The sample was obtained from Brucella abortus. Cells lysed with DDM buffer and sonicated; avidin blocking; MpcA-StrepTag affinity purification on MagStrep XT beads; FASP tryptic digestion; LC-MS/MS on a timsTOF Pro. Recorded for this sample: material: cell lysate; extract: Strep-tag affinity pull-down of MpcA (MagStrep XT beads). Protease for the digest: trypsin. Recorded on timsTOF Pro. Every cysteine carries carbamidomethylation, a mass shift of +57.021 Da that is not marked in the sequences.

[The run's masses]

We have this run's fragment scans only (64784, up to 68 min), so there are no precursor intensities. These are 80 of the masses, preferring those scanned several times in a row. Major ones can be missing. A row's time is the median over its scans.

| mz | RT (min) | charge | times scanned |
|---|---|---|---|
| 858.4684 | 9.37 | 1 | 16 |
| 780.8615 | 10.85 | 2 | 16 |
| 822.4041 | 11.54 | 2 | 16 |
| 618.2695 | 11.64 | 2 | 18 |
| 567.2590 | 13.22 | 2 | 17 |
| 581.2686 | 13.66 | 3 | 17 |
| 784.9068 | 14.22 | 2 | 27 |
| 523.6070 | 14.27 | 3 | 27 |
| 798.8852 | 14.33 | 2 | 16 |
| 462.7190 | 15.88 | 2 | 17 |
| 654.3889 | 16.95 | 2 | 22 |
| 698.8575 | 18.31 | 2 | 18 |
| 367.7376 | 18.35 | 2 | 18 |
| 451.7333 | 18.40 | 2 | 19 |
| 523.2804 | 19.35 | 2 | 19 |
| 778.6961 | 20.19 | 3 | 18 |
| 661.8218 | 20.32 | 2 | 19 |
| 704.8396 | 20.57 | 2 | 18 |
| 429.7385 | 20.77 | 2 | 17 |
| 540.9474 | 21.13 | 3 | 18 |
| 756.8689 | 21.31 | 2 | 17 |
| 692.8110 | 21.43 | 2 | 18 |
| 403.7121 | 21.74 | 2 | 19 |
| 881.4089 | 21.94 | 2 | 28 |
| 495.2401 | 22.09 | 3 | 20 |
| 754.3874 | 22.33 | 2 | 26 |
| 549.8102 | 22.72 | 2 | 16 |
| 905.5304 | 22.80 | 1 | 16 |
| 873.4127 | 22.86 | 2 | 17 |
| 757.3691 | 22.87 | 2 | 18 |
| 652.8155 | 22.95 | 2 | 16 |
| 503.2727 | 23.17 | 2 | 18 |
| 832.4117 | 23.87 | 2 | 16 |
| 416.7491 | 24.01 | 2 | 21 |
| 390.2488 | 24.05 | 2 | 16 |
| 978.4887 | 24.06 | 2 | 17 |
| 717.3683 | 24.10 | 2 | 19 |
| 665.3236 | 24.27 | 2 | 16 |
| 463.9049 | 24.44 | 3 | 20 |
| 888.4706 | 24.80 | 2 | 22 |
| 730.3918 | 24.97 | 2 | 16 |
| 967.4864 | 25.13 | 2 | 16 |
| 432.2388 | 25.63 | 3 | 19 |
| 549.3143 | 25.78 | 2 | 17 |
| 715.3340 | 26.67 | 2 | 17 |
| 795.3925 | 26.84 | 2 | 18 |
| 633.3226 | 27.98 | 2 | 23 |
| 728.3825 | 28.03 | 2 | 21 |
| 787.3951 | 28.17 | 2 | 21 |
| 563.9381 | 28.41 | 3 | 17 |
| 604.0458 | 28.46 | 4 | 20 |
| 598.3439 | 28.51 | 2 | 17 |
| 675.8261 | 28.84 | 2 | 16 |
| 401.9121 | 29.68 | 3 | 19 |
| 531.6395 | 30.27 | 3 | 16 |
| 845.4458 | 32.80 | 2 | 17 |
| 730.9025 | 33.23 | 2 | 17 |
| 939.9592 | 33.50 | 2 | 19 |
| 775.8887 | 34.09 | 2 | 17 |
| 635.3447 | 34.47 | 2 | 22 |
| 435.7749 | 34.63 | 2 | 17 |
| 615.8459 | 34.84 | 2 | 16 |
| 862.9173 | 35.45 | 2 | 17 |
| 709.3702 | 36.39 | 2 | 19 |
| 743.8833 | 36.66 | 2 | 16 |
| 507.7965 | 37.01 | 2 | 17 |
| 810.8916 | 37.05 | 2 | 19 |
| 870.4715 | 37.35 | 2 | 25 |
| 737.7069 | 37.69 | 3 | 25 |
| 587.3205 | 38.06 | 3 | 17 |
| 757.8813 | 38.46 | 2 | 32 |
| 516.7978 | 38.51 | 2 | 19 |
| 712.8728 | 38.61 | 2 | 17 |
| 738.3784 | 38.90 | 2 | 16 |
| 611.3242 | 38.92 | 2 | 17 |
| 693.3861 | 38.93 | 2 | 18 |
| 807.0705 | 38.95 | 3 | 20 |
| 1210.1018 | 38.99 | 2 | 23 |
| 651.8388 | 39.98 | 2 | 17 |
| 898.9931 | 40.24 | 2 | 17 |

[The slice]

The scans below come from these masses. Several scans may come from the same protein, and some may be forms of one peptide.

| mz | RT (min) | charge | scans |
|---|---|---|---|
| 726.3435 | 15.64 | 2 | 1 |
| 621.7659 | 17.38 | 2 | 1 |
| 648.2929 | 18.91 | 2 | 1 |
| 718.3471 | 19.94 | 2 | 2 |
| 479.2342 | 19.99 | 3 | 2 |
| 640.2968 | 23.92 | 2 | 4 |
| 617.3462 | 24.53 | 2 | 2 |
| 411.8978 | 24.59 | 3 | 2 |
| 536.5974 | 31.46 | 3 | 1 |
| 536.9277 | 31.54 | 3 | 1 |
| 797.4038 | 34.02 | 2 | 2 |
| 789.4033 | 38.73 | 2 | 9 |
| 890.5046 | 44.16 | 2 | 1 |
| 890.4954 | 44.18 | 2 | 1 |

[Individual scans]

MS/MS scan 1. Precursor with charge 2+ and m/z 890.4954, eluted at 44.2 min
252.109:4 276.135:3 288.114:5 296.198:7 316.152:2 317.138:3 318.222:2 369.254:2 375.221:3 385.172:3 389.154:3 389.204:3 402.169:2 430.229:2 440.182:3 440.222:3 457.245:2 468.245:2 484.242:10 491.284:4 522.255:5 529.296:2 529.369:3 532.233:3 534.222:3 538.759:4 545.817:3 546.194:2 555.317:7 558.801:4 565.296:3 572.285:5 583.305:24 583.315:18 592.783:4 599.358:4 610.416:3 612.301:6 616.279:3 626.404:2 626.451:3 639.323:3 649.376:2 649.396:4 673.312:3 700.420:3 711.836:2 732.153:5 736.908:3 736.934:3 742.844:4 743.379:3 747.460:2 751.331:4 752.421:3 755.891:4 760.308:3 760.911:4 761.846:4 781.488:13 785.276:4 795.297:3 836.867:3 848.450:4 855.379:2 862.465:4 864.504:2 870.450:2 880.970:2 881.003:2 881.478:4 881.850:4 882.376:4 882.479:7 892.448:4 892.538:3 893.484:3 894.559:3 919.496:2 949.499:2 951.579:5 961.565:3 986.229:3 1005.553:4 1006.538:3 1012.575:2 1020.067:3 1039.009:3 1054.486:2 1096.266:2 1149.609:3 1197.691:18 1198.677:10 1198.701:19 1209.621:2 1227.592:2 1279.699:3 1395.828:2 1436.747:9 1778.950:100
Candidate: TGEPVVPEVM[+15.9949]VPLVGLK (90%)
Assignments: 529.369 (y(5)); 1197.691 (y(11)); 599.358 (y(11)++); 1395.828 (y(13)); 288.114 (b(3)); 385.172 (b(4)); 484.242 (b(5)); 583.305 (b(6)); 565.296 (b(6)-H2O); 555.317 (a(6)); 881.478 (precursor-H2O++); 1198.701 (y(11) M+1)

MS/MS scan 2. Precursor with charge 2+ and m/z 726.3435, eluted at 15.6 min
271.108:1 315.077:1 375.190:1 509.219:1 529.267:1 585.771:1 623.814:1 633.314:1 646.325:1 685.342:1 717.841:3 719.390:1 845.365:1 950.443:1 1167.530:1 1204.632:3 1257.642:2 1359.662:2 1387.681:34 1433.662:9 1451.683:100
Candidate: EM[+15.9949]ILSDTEEGRR (60%)
Assignments: 646.325 (y(5)); 845.365 (y(7)-NH3); 717.841 (precursor-NH3++); 1451.683 (precursor)

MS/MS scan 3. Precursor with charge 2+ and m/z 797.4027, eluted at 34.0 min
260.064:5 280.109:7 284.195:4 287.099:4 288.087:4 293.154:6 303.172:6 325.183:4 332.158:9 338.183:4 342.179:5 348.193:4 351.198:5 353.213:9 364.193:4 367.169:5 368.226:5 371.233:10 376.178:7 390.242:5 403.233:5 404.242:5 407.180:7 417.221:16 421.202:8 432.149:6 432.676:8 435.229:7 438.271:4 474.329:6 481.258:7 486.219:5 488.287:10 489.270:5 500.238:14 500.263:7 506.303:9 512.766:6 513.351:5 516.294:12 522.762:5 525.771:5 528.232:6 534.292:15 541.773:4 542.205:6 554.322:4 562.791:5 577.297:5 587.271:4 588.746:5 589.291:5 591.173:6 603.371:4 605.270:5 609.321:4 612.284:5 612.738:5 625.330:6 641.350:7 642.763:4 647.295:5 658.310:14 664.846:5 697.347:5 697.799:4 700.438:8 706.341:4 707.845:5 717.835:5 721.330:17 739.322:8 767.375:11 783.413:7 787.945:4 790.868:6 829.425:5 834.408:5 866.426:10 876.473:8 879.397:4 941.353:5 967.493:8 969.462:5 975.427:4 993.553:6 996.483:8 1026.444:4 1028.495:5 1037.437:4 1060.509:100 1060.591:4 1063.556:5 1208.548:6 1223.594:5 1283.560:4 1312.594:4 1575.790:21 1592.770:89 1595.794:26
Candidate: LAVSYPEIAEM[+15.9949]QAR (90%)
Assignments: 721.330 (y(6)); 834.408 (y(7)); 1060.509 (y(9)); 1223.594 (y(10)); 612.284 (y(10)++); 284.195 (b(3)); 371.233 (b(4)); 534.292 (b(5)); 647.295 (y(11)-NH3++); 353.213 (b(4)-H2O)

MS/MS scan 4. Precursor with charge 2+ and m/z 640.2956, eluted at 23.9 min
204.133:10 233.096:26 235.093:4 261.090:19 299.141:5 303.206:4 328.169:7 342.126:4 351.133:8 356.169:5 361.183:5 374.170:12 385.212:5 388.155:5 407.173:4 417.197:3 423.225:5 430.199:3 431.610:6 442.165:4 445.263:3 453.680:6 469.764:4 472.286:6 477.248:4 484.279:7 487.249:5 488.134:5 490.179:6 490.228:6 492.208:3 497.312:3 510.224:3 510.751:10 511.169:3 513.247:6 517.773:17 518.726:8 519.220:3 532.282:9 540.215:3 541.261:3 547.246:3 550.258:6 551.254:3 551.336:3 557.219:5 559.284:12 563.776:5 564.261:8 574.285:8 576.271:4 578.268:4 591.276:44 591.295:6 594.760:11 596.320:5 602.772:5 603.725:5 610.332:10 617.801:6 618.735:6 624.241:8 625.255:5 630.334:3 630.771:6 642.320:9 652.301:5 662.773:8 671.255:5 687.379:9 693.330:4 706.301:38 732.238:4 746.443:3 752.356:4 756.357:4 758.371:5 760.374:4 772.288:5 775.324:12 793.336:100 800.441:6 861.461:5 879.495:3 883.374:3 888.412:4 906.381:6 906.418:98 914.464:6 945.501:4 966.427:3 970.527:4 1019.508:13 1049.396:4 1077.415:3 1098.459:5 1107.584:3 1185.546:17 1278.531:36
Candidate: EMILSDTEEGR (99%)
Assignments: 361.183 (y(3)); 490.228 (y(4)); 591.276 (y(5)); 706.301 (y(6)); 793.336 (y(7)); 906.418 (y(8)); 1019.508 (y(9)); 261.090 (b(2)); 374.170 (b(3)); 487.249 (b(4)); 574.285 (b(5)); 775.324 (y(7)-H2O); 888.412 (y(8)-H2O); 356.169 (b(3)-H2O); 233.096 (a(2)); 417.197 (internal LSDT)

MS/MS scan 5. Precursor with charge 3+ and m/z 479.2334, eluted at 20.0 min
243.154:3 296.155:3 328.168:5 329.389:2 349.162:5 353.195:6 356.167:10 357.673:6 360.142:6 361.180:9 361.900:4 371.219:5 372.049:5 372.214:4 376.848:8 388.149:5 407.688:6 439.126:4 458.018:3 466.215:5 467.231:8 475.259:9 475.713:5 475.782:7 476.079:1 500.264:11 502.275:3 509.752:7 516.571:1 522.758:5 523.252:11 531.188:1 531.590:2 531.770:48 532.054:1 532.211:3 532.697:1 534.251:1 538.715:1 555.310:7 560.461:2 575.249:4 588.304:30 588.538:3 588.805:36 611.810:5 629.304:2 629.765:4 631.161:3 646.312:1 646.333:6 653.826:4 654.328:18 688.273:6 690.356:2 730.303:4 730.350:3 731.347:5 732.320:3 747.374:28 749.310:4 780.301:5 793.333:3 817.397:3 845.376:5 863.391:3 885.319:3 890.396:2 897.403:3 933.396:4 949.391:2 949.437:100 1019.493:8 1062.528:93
Compared with scan 4, the neutral mass is about 156.10 Da heavier. Shifted by that mass: scan 4's y(4) to 646.333 (y(5) here), y(5) to 747.374 (y(6) here), y(7) to 949.437 (y(8) here), y(8) to 1062.528 (y(9) here).
Candidate: EMILSDTEEGRR (99%)
Assignments: 646.333 (y(5)); 747.374 (y(6)); 949.437 (y(8)); 1062.528 (y(9)); 531.770 (y(9)++); 588.304 (y(10)++); 653.826 (y(11)++); 371.219 (y(3)-NH3); 500.264 (y(4)-NH3); 629.304 (y(5)-NH3); 730.350 (y(6)-NH3); 845.376 (y(7)-NH3); 466.215 (y(8)-H2O++); 522.758 (y(9)-H2O++); 523.252 (y(9)-NH3++); 356.167 (b(3)-H2O); 360.142 (internal TEE); 588.805 (y(10)++ M+1)

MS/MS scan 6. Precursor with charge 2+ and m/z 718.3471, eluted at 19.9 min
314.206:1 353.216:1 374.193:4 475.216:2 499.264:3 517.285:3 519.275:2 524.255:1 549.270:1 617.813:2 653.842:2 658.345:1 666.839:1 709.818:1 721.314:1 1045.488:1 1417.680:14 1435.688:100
Candidate: EMILSDTEEGRR (90%)
Assignments: 517.285 (y(4)); 374.193 (y(6)++); 475.216 (y(8)++); 499.264 (y(4)-H2O); 1045.488 (y(9)-NH3); 1435.688 (precursor)

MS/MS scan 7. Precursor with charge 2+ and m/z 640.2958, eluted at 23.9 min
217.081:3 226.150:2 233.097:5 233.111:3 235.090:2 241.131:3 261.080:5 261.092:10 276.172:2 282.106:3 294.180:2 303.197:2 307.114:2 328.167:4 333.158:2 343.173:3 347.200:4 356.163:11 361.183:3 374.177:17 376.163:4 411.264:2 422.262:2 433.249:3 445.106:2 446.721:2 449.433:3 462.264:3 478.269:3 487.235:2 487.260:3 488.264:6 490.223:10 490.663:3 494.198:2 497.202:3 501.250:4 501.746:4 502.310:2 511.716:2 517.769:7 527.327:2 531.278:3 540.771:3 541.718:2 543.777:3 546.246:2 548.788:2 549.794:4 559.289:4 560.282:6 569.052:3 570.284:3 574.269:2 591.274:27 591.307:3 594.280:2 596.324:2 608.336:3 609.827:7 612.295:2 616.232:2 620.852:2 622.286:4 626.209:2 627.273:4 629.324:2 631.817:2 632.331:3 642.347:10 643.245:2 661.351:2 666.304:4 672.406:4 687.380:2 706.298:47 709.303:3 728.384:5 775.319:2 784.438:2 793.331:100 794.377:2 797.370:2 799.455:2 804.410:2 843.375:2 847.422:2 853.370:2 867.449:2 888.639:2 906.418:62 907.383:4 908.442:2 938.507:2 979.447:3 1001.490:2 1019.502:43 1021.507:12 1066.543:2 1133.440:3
The same precursor as scan 4 and at about the same time. Shared peaks include scan 4's b(4), y(3), y(4), y(5), y(6), y(7), y(8) and y(9).
Candidate: EMILSDTEEGR (99%)
Assignments: 361.183 (y(3)); 490.223 (y(4)); 591.274 (y(5)); 706.298 (y(6)); 793.331 (y(7)); 906.418 (y(8)); 1019.502 (y(9)); 261.092 (b(2)); 374.177 (b(3)); 487.260 (b(4)); 343.173 (y(3)-H2O); 775.319 (y(7)-H2O); 1001.490 (y(9)-H2O); 501.250 (y(9)-H2O++); 501.746 (y(9)-NH3++); 356.163 (b(3)-H2O); 233.097 (a(2)); 217.081 (internal DT)

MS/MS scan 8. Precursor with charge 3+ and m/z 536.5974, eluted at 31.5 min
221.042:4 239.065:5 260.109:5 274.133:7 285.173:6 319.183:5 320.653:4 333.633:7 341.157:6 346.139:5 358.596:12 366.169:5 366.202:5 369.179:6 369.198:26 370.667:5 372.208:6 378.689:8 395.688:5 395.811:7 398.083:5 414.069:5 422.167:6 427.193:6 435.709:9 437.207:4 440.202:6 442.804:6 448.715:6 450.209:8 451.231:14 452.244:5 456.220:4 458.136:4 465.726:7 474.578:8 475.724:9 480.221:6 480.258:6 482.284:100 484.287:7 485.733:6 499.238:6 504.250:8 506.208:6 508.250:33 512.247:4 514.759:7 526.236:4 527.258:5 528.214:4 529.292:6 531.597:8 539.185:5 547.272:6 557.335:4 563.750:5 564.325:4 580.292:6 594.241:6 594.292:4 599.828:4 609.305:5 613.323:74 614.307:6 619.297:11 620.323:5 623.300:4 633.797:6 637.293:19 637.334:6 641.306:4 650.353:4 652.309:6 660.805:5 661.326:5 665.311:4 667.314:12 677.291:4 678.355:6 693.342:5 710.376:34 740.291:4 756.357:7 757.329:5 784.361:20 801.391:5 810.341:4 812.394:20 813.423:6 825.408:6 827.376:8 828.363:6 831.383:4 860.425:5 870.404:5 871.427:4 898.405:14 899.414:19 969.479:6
Candidate: ADALHEFNPMLGHR (99%)
Assignments: 369.198 (y(3)); 482.284 (y(4)); 613.323 (y(5)); 710.376 (y(6)); 619.297 (y(10)++); 474.578 (y(12)+++); 508.250 (b(5)); 637.293 (b(6)); 784.361 (b(7)); 898.405 (b(8)); 563.750 (b(10)++); 693.342 (y(6)-NH3); 480.258 (a(5)); 870.404 (a(8)); 451.231 (internal ALHE); 527.258 (internal LHEF)

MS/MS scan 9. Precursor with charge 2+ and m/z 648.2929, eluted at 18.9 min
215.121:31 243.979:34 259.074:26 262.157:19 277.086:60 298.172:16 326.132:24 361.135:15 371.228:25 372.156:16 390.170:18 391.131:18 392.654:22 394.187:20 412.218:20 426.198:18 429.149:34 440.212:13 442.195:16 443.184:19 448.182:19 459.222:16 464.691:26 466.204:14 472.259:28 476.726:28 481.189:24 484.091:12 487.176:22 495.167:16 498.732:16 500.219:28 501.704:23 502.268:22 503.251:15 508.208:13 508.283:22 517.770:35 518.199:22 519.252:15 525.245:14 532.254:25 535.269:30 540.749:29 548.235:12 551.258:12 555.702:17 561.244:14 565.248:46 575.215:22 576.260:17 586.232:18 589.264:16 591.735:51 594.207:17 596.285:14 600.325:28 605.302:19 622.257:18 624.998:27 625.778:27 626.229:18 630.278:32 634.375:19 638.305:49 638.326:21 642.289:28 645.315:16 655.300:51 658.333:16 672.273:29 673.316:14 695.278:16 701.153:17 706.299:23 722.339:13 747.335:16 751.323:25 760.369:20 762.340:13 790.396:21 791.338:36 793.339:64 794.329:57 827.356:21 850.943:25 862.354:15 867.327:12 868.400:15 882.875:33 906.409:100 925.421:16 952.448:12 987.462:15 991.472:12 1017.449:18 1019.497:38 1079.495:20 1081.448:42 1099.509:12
Against scan 7, this peptide measures about 15.99 Da heavier. Recurring here: that scan's y(6), y(7), y(8) and y(9). Moved by the same mass: scan 7's b(2) to 277.086, b(3) to 390.170, b(4) to 503.251.
Candidate: EM[+15.9949]ILSDTEEGR (90%)
Assignments: 706.299 (y(6)); 793.339 (y(7)); 906.409 (y(8)); 1019.497 (y(9)); 277.086 (b(2)); 390.170 (b(3)); 503.251 (b(4)); 259.074 (b(2)-H2O); 372.156 (b(3)-H2O)

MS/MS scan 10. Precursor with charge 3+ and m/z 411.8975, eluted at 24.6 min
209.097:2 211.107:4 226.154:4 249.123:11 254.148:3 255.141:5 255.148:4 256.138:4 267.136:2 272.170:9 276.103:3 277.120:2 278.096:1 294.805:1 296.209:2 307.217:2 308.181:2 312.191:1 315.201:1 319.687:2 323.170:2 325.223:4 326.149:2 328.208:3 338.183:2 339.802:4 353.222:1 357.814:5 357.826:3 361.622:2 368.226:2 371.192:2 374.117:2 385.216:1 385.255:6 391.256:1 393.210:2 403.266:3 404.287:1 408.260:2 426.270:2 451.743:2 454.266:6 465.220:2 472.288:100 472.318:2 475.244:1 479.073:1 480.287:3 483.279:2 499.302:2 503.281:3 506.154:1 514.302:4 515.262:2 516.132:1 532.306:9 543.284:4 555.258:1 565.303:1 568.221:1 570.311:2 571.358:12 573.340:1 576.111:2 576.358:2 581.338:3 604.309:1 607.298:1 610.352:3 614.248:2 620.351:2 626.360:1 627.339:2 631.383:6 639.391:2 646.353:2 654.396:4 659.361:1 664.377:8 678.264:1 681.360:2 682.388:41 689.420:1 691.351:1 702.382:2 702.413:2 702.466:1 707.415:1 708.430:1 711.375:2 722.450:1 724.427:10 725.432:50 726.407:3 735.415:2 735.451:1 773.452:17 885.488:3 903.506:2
Candidate: AIFEAAVEAGKK (90%)
Assignments: 403.266 (y(4)); 532.306 (y(5)); 631.383 (y(6)); 702.413 (y(7)); 773.452 (y(8)); 451.743 (y(9)++); 702.382 (b(7)); 315.201 (y(3)-NH3); 385.255 (y(4)-H2O); 514.302 (y(5)-H2O)

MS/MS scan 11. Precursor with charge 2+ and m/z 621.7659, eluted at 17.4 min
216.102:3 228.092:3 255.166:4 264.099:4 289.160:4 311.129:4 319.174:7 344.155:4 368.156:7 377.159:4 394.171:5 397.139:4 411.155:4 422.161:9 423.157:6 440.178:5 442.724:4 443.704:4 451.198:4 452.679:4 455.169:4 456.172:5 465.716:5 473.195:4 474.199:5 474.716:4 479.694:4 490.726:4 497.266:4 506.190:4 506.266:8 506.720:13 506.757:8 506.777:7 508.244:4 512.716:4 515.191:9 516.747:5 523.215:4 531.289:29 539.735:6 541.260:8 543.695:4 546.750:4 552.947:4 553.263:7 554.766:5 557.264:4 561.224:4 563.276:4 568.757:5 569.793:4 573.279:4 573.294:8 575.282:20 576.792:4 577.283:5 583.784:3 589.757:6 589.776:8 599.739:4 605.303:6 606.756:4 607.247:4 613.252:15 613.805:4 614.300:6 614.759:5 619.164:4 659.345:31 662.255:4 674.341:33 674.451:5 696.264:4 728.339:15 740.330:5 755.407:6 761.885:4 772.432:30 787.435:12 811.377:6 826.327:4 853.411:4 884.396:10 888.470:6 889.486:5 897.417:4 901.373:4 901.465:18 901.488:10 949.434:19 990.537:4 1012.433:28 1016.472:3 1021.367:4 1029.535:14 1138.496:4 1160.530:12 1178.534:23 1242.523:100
Candidate: TEHM[+15.9949]FFDGSR (90%)
Assignments: 319.174 (y(3)); 728.339 (y(6)); 1012.433 (y(8)); 506.720 (y(8)++); 368.156 (b(3)); 515.191 (b(4)); 662.255 (b(5)); 811.377 (y(7)-CH4SO); 451.198 (b(4)-CH4SO); 613.252 (precursor-NH3++); 1242.523 (precursor)

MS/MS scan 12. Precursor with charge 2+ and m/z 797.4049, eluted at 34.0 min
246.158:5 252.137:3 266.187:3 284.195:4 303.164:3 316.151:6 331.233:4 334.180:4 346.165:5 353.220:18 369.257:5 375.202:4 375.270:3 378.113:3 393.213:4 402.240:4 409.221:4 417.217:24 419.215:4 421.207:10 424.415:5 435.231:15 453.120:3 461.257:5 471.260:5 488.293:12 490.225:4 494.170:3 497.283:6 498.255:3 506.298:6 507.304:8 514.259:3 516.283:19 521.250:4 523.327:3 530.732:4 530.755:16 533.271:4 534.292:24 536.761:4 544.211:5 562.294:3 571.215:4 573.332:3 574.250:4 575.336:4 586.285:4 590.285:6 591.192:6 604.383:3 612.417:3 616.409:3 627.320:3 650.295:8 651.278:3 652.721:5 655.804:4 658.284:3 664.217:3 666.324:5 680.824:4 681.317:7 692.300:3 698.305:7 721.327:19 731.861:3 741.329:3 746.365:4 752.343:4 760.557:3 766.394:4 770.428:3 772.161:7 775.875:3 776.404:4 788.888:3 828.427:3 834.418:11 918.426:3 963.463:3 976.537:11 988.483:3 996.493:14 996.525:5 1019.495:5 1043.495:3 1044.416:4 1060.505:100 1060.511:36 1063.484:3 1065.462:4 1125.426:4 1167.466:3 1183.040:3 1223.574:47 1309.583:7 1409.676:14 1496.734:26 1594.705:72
Same precursor as scan 3 and at about the same time. Shared peaks include scan 3's b(3), b(5), y(6), y(7), y(9) and y(10).
Candidate: LAVSYPEIAEM[+15.9949]QAR (99%)
Assignments: 246.158 (y(2)); 521.250 (y(4)); 650.295 (y(5)); 721.327 (y(6)); 834.418 (y(7)); 963.463 (y(8)); 1060.511 (y(9)); 530.755 (y(9)++); 1223.574 (y(10)); 655.804 (y(11)++); 1409.676 (y(12)); 284.195 (b(3)); 534.292 (b(5)); 1043.495 (y(9)-NH3); 731.861 (y(13)-H2O++); 266.187 (b(3)-H2O); 353.220 (b(4)-H2O); 516.283 (b(5)-H2O); 506.298 (a(5)); 788.888 (precursor-NH3++); 421.207 (internal AVSY)

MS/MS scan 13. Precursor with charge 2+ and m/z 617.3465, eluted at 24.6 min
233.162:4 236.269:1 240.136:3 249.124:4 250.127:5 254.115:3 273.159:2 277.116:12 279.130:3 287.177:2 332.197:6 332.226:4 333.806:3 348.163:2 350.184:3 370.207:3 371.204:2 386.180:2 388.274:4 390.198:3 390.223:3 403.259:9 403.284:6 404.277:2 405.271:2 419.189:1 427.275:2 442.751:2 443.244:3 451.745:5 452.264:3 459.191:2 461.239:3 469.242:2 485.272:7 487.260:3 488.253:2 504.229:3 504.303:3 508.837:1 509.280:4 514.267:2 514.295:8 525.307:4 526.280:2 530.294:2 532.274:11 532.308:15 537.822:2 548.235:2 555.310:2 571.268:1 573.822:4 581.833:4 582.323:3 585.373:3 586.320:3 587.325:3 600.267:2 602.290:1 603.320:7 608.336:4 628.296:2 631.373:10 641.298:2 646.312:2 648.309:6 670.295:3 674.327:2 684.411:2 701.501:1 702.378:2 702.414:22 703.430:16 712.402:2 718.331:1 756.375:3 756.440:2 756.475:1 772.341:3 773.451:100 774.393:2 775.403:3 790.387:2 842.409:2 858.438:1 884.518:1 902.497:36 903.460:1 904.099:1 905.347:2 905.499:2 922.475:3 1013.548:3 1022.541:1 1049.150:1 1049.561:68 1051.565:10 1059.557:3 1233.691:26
The same neutral mass as scan 10, at another charge and at about the same time. The peaks in common include that scan's b(7), y(4), y(5), y(6), y(7), y(8) and y(9)++.
Candidate: AIFEAAVEAGKK (99%)
Assignments: 332.226 (y(3)); 403.259 (y(4)); 532.308 (y(5)); 631.373 (y(6)); 702.414 (y(7)); 773.451 (y(8)); 902.497 (y(9)); 451.745 (y(9)++); 1049.561 (y(10)); 581.833 (y(11)++); 332.197 (b(3)); 461.239 (b(4)); 532.274 (b(5)); 603.320 (b(6)); 702.378 (b(7)); 514.295 (y(5)-H2O); 684.411 (y(7)-H2O); 756.440 (y(8)-NH3); 442.751 (y(9)-H2O++); 443.244 (y(9)-NH3++); 514.267 (b(5)-H2O); 608.336 (precursor-H2O++); 1233.691 (precursor); 249.124 (internal FE-CO); 277.116 (internal FE); 419.189 (internal FEAA)

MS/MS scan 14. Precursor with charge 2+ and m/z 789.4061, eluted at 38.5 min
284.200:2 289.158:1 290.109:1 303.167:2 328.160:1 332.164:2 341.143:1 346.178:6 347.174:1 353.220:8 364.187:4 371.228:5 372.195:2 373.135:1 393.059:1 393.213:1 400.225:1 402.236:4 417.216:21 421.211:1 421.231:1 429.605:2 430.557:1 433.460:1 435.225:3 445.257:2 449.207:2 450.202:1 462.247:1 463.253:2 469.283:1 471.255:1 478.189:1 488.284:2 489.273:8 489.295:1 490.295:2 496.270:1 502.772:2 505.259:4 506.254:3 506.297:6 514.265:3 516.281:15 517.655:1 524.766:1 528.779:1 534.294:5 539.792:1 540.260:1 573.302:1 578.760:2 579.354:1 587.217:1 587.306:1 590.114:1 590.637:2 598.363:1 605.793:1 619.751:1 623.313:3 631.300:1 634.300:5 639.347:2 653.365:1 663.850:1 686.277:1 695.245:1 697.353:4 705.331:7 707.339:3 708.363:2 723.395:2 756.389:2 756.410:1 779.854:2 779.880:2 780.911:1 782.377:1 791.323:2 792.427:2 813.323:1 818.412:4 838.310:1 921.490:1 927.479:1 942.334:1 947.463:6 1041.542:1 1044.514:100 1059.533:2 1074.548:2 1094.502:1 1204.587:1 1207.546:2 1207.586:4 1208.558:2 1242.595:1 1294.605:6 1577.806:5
Against scan 3, this peptide measures about 15.99 Da lighter. Recurring here: that scan's b(3), b(4) and b(5). Shifted by that mass: that scan's y(6) to 705.331, y(7) to 818.412, y(9) to 1044.514, y(10) to 1207.586.
Candidate: LAVSYPEIAEMQAR (99%)
Assignments: 505.259 (y(4)); 634.300 (y(5)); 705.331 (y(6)); 818.412 (y(7)); 947.463 (y(8)); 1044.514 (y(9)); 1207.586 (y(10)); 1294.605 (y(11)); 697.353 (y(12)++); 284.200 (b(3)); 371.228 (b(4)); 534.294 (b(5)); 1204.587 (b(11)); 353.220 (b(4)-H2O); 516.281 (b(5)-H2O); 506.297 (a(5)); 1577.806 (precursor); 421.211 (internal AVSY)

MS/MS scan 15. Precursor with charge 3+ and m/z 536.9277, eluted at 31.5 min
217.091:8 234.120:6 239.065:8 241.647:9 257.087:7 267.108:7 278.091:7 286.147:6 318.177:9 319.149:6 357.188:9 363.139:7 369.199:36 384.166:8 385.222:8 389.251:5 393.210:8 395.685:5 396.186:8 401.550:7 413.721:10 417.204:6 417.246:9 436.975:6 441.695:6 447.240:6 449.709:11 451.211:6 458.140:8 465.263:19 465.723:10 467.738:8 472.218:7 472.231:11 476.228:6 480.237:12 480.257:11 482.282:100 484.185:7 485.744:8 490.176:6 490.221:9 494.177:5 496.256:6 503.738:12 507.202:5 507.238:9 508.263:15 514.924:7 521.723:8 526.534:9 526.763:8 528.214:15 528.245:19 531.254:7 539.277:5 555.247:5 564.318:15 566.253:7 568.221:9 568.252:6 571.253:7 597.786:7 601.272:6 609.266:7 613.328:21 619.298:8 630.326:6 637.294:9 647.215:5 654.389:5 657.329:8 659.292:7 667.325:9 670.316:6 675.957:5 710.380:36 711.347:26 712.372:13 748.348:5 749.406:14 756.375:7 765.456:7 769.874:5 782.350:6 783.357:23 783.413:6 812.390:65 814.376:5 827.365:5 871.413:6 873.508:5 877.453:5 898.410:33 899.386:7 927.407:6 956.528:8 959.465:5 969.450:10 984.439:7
Candidate: ADALHEFNPMLGHR as its M+1 isotope (90%)
Assignments: 369.199 (y(3)); 482.282 (y(4)); 241.647 (y(4)++); 613.328 (y(5)); 710.380 (y(6)); 619.298 (y(10)++); 711.347 (y(12)++); 637.294 (b(6)); 319.149 (b(6)++); 898.410 (b(8)); 449.709 (b(8)++); 465.263 (y(4)-NH3); 667.325 (y(11)-NH3++); 555.247 (b(10)-NH3++)

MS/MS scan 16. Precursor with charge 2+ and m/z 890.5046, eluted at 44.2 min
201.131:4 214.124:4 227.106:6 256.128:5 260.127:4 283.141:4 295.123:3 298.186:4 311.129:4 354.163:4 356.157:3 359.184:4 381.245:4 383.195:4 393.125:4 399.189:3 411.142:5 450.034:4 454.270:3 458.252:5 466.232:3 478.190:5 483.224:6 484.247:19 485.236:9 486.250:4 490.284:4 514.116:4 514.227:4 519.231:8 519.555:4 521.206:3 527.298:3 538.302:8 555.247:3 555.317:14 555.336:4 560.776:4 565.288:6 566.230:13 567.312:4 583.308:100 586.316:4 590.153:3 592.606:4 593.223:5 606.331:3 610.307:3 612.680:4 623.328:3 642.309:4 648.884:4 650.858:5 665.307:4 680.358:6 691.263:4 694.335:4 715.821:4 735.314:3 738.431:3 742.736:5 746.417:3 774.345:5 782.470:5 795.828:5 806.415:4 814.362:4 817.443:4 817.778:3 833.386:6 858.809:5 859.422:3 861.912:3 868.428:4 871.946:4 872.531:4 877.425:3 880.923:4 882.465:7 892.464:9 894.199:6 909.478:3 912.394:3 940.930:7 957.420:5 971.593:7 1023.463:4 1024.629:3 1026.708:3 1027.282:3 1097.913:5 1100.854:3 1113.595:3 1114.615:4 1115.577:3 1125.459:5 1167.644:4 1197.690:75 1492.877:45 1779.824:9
Candidate: TGEPVVPEVM[+15.9949]VPLVGLK (90%)
Assignments: 872.531 (y(8)); 971.593 (y(9)); 1197.690 (y(11)); 648.884 (y(12)++); 1492.877 (y(14)); 583.308 (b(6)); 680.358 (b(7)); 738.431 (y(14)-NH3++); 466.232 (b(5)-H2O); 260.127 (a(3)); 555.317 (a(6)); 383.195 (internal GEPV)

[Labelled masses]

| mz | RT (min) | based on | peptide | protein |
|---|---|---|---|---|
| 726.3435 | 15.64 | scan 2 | EM[+15.9949]ILSDTEEGRR (uncertain) | ppdK, if the peptide is right |
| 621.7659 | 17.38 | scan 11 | TEHM[+15.9949]FFDGSR | ppdK |
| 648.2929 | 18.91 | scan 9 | EM[+15.9949]ILSDTEEGR | ppdK |
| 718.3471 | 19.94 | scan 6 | EMILSDTEEGRR | ppdK |
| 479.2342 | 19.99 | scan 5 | EMILSDTEEGRR | ppdK |
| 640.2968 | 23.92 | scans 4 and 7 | EMILSDTEEGR | ppdK |
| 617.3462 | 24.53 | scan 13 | AIFEAAVEAGKK | ppdK |
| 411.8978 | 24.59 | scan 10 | AIFEAAVEAGKK | ppdK |
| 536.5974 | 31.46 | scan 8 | ADALHEFNPMLGHR | ppdK |
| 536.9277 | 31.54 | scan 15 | ADALHEFNPMLGHR as its M+1 isotope | ppdK |
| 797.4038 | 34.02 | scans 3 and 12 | LAVSYPEIAEM[+15.9949]QAR | ppdK |
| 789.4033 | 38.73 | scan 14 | LAVSYPEIAEMQAR | ppdK |
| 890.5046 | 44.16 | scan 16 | TGEPVVPEVM[+15.9949]VPLVGLK | ppdK |
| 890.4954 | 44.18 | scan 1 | TGEPVVPEVM[+15.9949]VPLVGLK | ppdK |

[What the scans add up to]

- Scans 1, 3, 4, 5, 6, 7, 8, 9, 10, 11, 12, 13, 14, 15 and 16: 7 peptides of Pyruvate, phosphate dikinase (ppdK, Q57EM2). These scans cover residues 575-584, 590-601, 665-678 and 682-724 of its 887 residues. Scan 2 may belong here too.